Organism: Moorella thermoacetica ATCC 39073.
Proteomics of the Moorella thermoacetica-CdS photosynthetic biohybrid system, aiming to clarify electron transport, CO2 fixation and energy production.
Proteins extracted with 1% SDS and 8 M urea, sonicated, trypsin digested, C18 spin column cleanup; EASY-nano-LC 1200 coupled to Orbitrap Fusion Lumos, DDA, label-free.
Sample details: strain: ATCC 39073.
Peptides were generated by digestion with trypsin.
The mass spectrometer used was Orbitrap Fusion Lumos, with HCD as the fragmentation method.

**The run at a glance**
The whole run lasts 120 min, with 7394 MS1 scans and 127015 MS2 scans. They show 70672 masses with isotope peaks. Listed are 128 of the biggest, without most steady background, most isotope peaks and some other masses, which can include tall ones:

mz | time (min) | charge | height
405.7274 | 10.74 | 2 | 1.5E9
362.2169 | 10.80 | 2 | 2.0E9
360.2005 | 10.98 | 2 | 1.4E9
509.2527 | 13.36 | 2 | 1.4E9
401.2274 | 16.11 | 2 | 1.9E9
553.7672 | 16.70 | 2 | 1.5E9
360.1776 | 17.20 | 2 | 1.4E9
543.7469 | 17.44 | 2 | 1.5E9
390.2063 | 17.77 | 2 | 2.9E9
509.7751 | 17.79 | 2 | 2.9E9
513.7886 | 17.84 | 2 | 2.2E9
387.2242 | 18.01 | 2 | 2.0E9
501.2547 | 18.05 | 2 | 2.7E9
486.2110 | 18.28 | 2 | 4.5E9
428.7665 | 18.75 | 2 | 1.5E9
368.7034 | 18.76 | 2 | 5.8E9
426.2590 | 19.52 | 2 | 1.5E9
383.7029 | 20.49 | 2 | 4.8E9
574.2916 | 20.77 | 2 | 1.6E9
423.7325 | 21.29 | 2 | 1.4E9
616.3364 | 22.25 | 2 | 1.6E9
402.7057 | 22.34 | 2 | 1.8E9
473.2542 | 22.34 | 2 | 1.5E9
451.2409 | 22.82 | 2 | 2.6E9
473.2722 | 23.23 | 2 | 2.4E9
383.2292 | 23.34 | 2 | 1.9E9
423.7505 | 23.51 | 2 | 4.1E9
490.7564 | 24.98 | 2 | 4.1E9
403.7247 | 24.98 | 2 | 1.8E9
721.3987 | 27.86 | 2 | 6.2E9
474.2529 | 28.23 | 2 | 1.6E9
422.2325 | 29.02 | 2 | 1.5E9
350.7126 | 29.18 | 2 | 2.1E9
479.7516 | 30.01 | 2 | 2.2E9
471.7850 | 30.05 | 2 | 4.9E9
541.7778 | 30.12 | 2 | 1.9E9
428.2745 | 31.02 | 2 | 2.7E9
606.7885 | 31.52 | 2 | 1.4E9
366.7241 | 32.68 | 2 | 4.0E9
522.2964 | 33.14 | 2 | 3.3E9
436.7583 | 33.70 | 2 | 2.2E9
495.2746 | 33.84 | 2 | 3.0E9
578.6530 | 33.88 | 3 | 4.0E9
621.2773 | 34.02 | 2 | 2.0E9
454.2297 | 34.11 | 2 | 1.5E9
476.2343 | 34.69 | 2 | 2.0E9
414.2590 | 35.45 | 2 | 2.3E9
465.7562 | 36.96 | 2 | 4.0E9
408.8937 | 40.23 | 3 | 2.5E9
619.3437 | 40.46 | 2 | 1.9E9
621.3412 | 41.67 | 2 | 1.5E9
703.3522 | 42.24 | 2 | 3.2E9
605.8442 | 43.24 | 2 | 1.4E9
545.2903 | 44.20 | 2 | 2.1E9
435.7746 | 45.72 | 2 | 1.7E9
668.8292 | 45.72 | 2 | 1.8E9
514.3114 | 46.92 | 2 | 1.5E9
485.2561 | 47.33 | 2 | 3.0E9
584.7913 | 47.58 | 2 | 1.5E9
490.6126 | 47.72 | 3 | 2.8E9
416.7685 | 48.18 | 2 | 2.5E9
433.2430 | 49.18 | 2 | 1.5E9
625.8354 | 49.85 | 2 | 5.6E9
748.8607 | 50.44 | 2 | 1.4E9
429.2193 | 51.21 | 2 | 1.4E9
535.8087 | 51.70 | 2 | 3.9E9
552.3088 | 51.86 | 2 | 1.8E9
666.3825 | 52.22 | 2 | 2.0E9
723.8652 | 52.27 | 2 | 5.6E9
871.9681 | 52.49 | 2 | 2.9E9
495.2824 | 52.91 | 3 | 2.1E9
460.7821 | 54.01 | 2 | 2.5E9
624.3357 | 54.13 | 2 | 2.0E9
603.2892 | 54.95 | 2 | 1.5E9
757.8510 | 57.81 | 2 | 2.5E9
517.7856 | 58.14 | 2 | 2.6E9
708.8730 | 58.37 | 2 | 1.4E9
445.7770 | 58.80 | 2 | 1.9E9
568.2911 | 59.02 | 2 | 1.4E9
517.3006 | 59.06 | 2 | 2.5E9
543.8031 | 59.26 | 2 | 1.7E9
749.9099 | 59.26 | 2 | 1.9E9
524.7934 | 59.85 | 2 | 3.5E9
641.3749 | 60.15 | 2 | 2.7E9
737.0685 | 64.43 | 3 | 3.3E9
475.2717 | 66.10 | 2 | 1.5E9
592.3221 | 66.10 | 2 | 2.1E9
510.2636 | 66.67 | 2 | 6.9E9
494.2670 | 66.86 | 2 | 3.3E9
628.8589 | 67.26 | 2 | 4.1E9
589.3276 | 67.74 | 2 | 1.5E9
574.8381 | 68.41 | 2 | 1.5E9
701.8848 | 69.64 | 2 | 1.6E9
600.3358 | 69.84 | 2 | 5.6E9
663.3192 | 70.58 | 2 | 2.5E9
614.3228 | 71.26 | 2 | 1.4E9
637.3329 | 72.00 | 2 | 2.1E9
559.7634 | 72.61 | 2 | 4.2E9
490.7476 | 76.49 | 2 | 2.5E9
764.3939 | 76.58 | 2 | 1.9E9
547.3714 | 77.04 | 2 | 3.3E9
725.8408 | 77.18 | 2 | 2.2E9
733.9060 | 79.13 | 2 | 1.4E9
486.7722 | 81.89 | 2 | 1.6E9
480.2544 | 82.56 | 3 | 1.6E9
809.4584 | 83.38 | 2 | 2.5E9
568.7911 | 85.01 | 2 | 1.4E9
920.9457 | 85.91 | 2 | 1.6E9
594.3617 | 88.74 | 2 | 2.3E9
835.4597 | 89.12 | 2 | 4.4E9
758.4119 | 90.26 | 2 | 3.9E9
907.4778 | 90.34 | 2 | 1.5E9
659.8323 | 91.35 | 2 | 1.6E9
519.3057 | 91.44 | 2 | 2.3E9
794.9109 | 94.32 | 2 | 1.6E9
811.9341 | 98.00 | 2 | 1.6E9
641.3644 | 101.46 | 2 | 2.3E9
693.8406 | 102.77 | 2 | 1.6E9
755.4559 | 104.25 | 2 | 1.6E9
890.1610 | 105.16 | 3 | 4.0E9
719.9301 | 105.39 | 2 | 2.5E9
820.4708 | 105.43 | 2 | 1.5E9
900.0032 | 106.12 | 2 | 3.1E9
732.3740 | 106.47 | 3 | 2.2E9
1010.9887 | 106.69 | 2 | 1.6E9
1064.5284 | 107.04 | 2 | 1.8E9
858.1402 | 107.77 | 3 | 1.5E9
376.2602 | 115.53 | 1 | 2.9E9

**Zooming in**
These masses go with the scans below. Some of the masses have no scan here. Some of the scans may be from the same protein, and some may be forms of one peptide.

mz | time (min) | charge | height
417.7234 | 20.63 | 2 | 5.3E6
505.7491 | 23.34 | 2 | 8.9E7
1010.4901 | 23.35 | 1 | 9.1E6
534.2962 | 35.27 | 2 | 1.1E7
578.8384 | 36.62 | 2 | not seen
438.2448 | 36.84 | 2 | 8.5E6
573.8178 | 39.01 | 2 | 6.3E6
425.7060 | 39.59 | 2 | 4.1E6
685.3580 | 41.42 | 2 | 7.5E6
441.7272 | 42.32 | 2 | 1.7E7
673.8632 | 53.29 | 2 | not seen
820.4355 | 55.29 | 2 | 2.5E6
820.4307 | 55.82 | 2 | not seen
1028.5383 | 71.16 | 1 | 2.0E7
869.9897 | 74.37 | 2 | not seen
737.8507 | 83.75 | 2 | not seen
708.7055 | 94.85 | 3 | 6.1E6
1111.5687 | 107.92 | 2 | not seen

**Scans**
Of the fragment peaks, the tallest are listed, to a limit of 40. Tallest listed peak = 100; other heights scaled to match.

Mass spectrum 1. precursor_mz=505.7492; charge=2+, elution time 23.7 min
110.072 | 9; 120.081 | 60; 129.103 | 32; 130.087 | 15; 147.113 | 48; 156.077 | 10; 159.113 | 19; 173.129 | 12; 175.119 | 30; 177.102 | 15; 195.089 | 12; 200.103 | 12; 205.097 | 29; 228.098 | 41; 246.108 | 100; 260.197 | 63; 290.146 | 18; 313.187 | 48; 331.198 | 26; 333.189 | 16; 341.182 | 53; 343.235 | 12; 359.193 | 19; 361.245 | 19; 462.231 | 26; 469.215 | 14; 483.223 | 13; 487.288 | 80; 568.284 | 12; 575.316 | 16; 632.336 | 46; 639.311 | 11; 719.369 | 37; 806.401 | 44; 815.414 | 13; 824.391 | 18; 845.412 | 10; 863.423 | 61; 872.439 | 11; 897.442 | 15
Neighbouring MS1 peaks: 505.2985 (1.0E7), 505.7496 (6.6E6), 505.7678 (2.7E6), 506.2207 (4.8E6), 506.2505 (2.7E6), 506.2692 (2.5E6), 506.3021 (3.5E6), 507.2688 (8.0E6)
Peak assignments: 863.42 y9 | 120.08 imm F | 632.34 y6 | 806.40 y8 | 719.37 y7 | 175.12 y1 | 205.10 b2 | 462.23 y4 | 575.32 y5 | 333.19 y3 | 177.10 a2 | 845.41 y9-H2O
Leading candidate: FGSSGLEASR (very high, 99%)

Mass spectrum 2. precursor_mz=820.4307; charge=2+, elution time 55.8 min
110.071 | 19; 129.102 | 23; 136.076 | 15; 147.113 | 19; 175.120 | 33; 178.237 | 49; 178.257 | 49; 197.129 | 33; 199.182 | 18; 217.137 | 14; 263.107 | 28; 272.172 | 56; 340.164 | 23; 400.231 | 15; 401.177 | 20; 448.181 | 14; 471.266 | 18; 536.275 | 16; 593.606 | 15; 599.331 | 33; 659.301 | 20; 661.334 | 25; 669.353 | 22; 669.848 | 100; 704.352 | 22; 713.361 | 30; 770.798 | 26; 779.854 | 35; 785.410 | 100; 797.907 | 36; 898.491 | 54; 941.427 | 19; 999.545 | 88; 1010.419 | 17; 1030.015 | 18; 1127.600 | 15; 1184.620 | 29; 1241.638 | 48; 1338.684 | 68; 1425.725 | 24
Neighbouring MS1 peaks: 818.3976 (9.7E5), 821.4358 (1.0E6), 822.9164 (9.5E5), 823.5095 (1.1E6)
Peak assignments: 785.41 y6 | 669.85 y12^2 | 999.55 y8 | 1338.68 y12 | 272.17 y2 | 898.49 y7 | 1241.64 y11 | 175.12 y1 | 599.33 y5 | 197.13 b2-H2O | 713.36 y13^2 | 1184.62 y10 | 661.33 y12-NH3^2 | 1425.73 y13 | 340.16 internal PGGQ | 704.35 y13-H2O^2 | 471.27 y4 | 400.23 y3 | 1127.60 y9
Leading candidate: ITSPGGQTLWQAQPR (very high, 99%)

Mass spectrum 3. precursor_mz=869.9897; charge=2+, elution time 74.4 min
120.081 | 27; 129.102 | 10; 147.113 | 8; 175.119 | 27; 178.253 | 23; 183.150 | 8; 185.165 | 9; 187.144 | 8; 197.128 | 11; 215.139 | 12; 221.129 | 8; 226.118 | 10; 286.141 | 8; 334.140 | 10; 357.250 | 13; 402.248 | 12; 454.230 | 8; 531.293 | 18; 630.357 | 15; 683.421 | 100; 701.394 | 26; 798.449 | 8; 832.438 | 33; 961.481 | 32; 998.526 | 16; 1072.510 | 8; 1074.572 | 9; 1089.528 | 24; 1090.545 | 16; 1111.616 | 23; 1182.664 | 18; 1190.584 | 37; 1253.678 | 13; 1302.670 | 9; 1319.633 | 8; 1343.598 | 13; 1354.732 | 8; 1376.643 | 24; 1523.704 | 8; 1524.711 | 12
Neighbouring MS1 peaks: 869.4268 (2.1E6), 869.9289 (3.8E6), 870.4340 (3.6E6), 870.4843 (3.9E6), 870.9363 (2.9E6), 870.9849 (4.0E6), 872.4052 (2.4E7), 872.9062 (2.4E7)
Peak assignments: 683.42 y6 | 175.12 y1 | 1111.62 y10 | 1182.66 y11 | 998.53 y9 | 1253.68 y12 | 185.17 a2 | 798.45 y7 | 1354.73 y13
Leading candidate: LVTATAALEADPAVLQR (high, 95%)
Another precursor seems to contribute: LTFGETQEMAVEQVR (2+), giving 215.14 b2 | 402.25 y3 | 531.29 y4 | 630.36 y5 | 701.39 y6 | 832.44 y7 | 961.48 y8 | 1190.58 y10 | 1319.63 y11 | 1376.64 y12

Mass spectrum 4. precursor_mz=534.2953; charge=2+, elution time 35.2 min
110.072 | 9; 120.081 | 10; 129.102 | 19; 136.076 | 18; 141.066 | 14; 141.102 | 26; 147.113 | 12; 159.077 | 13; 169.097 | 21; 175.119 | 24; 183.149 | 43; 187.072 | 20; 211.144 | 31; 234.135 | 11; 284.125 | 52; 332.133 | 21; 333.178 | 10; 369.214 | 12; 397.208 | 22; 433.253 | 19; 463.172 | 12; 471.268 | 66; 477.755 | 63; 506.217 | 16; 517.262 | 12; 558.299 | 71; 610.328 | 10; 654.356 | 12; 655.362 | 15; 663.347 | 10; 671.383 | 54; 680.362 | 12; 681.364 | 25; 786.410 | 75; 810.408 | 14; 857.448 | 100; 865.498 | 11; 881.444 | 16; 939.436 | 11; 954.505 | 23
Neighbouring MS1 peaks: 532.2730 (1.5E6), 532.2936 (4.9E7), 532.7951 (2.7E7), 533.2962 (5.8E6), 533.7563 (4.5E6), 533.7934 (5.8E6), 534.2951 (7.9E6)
Peak assignments: 857.45 y9 | 786.41 y8 | 558.30 y6 | 471.27 y5 | 477.76 y10^2 | 671.38 y7 | 284.13 internal PAD | 183.15 a2 | 211.14 b2 | 141.10 internal PA-CO | 175.12 y1 | 954.51 y10 | 397.21 b4 | 169.10 internal PA | 187.07 internal AD | 159.08 internal AD-CO | 654.36 y7-NH3 | 369.21 a4
Leading candidate: LPADLSPAGAR (very high, 99%)

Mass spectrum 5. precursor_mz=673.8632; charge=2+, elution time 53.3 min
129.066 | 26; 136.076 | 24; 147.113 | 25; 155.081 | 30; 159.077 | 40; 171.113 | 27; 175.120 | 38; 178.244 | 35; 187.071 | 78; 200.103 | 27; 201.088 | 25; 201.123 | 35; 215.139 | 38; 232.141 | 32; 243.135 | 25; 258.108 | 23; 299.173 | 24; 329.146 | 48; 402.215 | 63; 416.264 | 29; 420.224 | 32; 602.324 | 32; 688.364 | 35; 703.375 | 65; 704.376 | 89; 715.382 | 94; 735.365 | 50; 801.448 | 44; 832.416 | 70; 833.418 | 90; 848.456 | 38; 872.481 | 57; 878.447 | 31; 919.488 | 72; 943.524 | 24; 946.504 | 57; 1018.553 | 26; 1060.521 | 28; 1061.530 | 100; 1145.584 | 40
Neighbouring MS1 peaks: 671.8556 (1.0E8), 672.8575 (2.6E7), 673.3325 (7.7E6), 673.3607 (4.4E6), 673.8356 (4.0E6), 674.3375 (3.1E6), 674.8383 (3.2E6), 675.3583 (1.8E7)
Peak assignments: 715.38 y7 | 878.45 y8 | 171.11 b2 | 147.11 y1 | 299.17 b3 | 136.08 imm Y
Leading candidate: AVQGLYPPGSVMK (moderate, 75%)
Another precursor seems to contribute: GEVDLETADQLR (2+), giving 175.12 y1 | 187.07 b2 | 416.26 y3 | 602.32 y5 | 703.38 y6 | 832.42 y7 | 1060.52 y9

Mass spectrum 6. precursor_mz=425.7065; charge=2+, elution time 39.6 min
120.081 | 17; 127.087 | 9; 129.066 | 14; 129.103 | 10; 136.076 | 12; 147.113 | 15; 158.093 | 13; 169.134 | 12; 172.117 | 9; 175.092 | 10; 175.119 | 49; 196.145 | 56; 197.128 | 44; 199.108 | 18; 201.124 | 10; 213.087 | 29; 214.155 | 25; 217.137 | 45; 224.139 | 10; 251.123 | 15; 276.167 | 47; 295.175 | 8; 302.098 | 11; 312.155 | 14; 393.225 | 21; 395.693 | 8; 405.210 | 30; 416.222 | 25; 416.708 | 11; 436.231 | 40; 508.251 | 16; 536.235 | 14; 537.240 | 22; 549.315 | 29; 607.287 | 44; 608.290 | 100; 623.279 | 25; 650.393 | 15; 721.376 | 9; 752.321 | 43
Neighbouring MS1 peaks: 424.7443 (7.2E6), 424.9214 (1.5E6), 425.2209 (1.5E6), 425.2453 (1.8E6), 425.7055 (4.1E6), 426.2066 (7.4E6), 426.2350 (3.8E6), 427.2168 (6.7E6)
Peak assignments: 175.12 y1 | 436.23 y4 | 549.32 y5 | 120.08 imm F | 158.09 y1-NH3 | 416.71 parent-H2O^2 | 302.10 b3
Leading candidate: DGELGGFR (high, 90%)

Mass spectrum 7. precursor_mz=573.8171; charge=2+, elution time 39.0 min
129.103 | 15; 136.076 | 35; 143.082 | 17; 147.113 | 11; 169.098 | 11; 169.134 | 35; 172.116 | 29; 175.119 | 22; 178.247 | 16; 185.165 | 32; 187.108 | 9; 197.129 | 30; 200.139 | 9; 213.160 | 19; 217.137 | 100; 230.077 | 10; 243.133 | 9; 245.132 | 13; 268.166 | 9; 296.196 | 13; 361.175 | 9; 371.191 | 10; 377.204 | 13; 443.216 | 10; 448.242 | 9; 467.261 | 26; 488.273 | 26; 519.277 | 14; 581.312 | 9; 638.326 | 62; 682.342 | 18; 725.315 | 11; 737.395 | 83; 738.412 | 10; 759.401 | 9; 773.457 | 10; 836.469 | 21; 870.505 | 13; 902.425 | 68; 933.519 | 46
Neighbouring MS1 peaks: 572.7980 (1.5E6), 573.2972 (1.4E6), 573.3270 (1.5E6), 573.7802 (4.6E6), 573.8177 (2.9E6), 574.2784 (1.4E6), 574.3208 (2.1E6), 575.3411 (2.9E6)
Peak assignments: 737.40 y7 | 638.33 y6 | 933.52 y9 | 136.08 imm Y | 467.26 y9^2 | 175.12 y1 | 836.47 y8 | 143.08 b2 | 296.20 internal PVV | 581.31 y5 | 268.17 internal APV
Leading candidate: AAAPVVGYVSGR (very high, 99%)

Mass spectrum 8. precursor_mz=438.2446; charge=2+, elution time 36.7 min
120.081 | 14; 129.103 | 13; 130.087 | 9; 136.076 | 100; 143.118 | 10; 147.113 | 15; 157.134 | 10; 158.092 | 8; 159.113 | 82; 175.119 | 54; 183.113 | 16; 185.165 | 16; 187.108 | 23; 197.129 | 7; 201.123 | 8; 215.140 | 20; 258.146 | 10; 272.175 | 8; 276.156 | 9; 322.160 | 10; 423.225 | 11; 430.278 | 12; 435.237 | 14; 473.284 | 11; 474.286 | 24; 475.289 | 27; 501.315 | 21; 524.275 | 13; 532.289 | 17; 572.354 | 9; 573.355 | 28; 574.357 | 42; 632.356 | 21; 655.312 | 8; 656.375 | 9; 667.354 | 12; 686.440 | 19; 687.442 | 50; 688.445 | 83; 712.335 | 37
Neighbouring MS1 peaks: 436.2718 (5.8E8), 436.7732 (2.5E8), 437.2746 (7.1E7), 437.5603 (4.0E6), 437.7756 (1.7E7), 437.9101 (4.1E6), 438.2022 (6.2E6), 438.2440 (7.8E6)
Peak assignments: 175.12 y1 | 632.36 y6 | 501.32 y5 | 215.14 a2 | 430.28 y4 | 158.09 y1-NH3
Leading candidate: EIMAAALR as its M+1 isotope (very high, 99%)

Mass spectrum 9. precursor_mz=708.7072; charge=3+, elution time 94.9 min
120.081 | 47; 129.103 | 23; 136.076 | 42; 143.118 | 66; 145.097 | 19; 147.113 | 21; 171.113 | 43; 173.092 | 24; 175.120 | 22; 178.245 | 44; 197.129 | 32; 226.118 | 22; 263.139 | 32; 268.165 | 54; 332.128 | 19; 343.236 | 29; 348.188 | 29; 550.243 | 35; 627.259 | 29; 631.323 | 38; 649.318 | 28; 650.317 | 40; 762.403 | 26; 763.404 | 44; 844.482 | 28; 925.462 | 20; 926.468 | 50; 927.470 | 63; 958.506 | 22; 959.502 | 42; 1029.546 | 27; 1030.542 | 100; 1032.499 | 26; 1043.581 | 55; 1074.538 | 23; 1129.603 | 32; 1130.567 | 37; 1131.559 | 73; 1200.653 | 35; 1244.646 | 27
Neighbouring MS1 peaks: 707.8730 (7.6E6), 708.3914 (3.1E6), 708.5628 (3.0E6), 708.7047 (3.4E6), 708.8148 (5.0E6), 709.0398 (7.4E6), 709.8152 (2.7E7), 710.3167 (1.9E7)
Peak assignments: 1043.58 y9 | 120.08 imm F | 136.08 imm Y | 343.24 y3 | 173.09 b2 | 129.10 y1-H2O | 226.12 b3-H2O | 147.11 y1 | 145.10 a2
Leading candidate: ATADLYGFNKPLDFDLPVK (low, 60%)

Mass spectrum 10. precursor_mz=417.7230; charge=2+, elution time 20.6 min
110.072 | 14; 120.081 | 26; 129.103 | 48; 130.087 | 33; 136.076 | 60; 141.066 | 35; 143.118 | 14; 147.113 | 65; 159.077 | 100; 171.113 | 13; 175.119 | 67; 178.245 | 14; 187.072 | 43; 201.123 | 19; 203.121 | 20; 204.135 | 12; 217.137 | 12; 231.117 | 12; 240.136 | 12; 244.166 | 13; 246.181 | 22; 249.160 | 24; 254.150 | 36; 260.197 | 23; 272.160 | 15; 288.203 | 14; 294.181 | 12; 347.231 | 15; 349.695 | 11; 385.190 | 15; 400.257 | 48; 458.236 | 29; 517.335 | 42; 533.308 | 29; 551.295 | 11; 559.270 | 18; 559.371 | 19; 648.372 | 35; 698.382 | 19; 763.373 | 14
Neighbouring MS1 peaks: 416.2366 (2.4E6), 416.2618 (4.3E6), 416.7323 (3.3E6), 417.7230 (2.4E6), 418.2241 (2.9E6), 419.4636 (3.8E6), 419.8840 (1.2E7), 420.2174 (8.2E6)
Peak assignments: 159.08 a2 | 147.11 y1 | 129.10 y1-H2O | 400.26 y4-H2O | 187.07 b2 | 517.34 y5 | 254.15 internal VAT-H2O | 648.37 y6 | 130.09 y1-NH3 | 246.18 y2 | 201.12 y4-NH3^2 | 347.23 y3 | 272.16 internal VAT
Leading candidate: DAMVATVK (high, 90%)

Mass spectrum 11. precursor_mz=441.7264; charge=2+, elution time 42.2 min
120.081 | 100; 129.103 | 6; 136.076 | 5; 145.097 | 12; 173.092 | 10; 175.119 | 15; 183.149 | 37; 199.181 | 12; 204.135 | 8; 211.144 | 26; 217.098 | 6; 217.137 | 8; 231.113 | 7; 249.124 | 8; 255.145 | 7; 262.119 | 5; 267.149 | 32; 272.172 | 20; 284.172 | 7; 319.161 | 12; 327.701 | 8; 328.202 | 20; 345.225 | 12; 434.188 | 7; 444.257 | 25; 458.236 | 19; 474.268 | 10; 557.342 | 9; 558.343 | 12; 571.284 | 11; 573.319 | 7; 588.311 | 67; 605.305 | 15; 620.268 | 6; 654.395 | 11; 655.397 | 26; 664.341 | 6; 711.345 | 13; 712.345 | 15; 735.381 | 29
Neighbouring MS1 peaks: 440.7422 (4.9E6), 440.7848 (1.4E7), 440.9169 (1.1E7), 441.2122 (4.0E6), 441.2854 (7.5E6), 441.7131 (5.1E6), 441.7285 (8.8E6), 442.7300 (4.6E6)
Peak assignments: 120.08 imm F | 588.31 y5 | 267.15 a2 | 735.38 y6 | 328.20 y3-NH3 | 175.12 y1 | 345.23 y3 | 571.28 y5-NH3 | 474.27 y4 | 262.12 internal FN
Leading candidate: FFNEGLR (very high, 99%)

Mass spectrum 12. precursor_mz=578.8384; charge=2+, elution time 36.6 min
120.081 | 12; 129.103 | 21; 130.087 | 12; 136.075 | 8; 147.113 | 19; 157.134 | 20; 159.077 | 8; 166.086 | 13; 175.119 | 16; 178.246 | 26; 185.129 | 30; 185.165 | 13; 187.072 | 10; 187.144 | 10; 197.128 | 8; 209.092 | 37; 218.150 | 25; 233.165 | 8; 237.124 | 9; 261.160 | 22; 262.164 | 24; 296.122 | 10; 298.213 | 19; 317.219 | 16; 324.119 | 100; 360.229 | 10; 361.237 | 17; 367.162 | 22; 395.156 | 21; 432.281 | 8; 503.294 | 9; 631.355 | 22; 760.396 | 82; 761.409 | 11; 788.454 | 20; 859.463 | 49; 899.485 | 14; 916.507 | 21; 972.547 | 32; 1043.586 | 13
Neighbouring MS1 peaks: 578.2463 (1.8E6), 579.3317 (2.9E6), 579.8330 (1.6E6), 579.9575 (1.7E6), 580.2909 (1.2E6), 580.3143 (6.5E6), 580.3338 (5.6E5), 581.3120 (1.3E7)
Peak assignments: 760.40 y6 | 859.46 y7 | 972.55 y8 | 185.13 b2 | 631.36 y5 | 157.13 a2 | 298.21 b3 | 175.12 y1 | 1043.59 y9 | 503.29 y4
Leading candidate: LALVEQQTVR (very high, 99%)

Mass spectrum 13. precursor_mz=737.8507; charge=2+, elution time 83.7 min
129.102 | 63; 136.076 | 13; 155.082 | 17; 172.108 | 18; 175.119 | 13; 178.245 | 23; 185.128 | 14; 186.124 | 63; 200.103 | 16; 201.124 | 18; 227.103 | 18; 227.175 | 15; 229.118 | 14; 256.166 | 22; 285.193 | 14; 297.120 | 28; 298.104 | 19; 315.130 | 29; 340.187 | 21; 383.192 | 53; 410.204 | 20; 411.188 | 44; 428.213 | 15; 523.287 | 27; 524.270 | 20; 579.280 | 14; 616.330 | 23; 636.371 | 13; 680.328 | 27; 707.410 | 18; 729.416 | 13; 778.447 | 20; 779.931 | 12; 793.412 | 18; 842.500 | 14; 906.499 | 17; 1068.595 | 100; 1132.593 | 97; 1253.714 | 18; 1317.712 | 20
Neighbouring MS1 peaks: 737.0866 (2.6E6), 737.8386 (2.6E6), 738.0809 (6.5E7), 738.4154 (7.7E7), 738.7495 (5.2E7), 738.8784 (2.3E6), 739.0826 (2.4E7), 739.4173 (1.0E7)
Peak assignments: no ion series assigned
Leading candidate: not identified

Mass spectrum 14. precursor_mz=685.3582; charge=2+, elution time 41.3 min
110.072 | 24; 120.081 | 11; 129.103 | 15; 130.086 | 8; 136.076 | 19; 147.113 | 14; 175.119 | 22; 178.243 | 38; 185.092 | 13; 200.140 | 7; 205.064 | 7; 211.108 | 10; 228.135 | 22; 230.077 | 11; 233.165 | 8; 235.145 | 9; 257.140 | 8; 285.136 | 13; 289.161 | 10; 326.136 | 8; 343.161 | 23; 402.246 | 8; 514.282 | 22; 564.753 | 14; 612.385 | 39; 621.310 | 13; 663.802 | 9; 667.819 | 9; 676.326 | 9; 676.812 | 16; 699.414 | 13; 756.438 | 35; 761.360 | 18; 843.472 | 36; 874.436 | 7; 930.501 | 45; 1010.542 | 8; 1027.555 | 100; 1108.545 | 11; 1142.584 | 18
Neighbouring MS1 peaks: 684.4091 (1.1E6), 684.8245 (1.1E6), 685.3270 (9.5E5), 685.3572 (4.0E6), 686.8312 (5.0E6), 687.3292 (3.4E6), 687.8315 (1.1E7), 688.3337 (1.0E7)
Peak assignments: 1027.56 y10 | 930.50 y9 | 612.39 y5 | 843.47 y8 | 756.44 y7 | 343.16 b3 | 228.14 b2 | 175.12 y1 | 514.28 y10^2 | 1142.58 y11 | 699.41 y6 | 185.09 internal PS | 230.08 internal ND | 289.16 y2 | 211.11 b2-NH3 | 402.25 y3 | 326.14 b3-NH3 | 1010.54 y10-NH3 | 200.14 a2
Leading candidate: INDPSSGSPLLNR (very high, 99%)

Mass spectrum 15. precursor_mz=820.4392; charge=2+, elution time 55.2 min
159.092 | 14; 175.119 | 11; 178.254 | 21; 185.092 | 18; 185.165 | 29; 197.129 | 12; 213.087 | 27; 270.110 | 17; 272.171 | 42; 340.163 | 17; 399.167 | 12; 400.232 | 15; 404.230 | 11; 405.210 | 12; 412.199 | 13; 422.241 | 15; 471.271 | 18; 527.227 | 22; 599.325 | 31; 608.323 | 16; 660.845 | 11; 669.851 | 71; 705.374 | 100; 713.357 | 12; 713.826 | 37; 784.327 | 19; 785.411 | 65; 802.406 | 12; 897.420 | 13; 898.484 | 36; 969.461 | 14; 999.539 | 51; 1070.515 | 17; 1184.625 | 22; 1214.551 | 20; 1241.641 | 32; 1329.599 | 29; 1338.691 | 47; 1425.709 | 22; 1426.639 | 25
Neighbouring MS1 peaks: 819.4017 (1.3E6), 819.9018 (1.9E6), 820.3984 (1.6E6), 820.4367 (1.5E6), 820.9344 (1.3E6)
Same precursor as scan 2. Shared peaks include that scan's y7, y8, y10, y11, y12, y12^2, y13 and y13^2.
Peak assignments: 669.85 y12^2 | 785.41 y6 | 999.54 y8 | 1338.69 y12 | 272.17 y2 | 898.48 y7 | 1241.64 y11 | 599.33 y5 | 1425.71 y13 | 1184.63 y10 | 471.27 y4 | 185.09 internal SP | 340.16 internal PGGQ | 400.23 y3 | 159.09 imm W | 713.36 y13^2 | 197.13 b2-H2O | 660.85 y12-H2O^2 | 175.12 y1
Leading candidate: ITSPGGQTLWQAQPR (high, 90%)

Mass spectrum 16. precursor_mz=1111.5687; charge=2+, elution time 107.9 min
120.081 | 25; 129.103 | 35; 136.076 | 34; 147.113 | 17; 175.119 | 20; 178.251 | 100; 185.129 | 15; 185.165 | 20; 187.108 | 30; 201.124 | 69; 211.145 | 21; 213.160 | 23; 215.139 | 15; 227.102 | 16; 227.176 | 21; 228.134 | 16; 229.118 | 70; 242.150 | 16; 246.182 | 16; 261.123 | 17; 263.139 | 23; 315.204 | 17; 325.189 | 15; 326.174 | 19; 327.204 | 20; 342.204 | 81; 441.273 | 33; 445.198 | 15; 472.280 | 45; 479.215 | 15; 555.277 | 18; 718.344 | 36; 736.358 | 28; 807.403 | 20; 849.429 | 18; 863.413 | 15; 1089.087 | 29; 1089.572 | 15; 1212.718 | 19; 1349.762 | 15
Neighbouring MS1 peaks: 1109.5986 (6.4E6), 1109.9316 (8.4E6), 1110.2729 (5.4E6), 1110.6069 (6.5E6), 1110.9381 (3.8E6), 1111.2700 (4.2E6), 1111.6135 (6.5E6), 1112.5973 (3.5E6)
Peak assignments: no ion series assigned
Leading candidate: unknown

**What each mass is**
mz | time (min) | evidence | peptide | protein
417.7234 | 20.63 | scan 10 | DAMVATVK | Cell elongation-specific peptidoglycan D,D-transpeptidase (Q2RK11)
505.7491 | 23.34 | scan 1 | FGSSGLEASR | Cell elongation-specific peptidoglycan D,D-transpeptidase (Q2RK11)
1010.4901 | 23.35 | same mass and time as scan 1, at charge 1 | FGSSGLEASR | Cell elongation-specific peptidoglycan D,D-transpeptidase (Q2RK11)
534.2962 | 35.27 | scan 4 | LPADLSPAGAR | Ribosomal processing cysteine protease Prp (Q2RL01)
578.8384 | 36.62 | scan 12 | LALVEQQTVR | Cell elongation-specific peptidoglycan D,D-transpeptidase (Q2RK11)
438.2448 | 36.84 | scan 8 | EIMAAALR as its M+1 isotope | Cell elongation-specific peptidoglycan D,D-transpeptidase (Q2RK11)
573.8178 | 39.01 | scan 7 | AAAPVVGYVSGR | Cell elongation-specific peptidoglycan D,D-transpeptidase (Q2RK11)
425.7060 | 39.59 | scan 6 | DGELGGFR | Ribosomal processing cysteine protease Prp (Q2RL01)
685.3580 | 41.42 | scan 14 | INDPSSGSPLLNR | Cell elongation-specific peptidoglycan D,D-transpeptidase (Q2RK11)
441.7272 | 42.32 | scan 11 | FFNEGLR | Cell elongation-specific peptidoglycan D,D-transpeptidase (Q2RK11)
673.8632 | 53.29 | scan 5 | AVQGLYPPGSVMK (uncertain) | Cell elongation-specific peptidoglycan D,D-transpeptidase (Q2RK11), if the peptide is right
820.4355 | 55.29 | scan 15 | ITSPGGQTLWQAQPR | Cell elongation-specific peptidoglycan D,D-transpeptidase (Q2RK11)
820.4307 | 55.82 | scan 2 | ITSPGGQTLWQAQPR | Cell elongation-specific peptidoglycan D,D-transpeptidase (Q2RK11)
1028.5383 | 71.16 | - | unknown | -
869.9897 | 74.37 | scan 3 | LVTATAALEADPAVLQR | Cell elongation-specific peptidoglycan D,D-transpeptidase (Q2RK11)
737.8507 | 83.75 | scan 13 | unknown | -
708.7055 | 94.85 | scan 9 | ATADLYGFNKPLDFDLPVK (uncertain) | Cell elongation-specific peptidoglycan D,D-transpeptidase (Q2RK11), if the peptide is right
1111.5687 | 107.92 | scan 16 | unknown | -

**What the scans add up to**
- Scans 1, 2, 3, 7, 8, 10, 11, 12, 14 and 15: 9 peptides of Cell elongation-specific peptidoglycan D,D-transpeptidase (Moth_0911, Q2RK11). These scans cover residues 43-52, 82-103, 116-122, 187-199, 213-229, 351-365, 381-388 and 453-460 of its 461 residues. Scans 5 and 9 may belong here too.
- Scans 4 and 6: 2 peptides of Ribosomal processing cysteine protease Prp (Moth_0558, Q2RL01). These scans cover residues 11-18 and 69-79 of its 114 residues.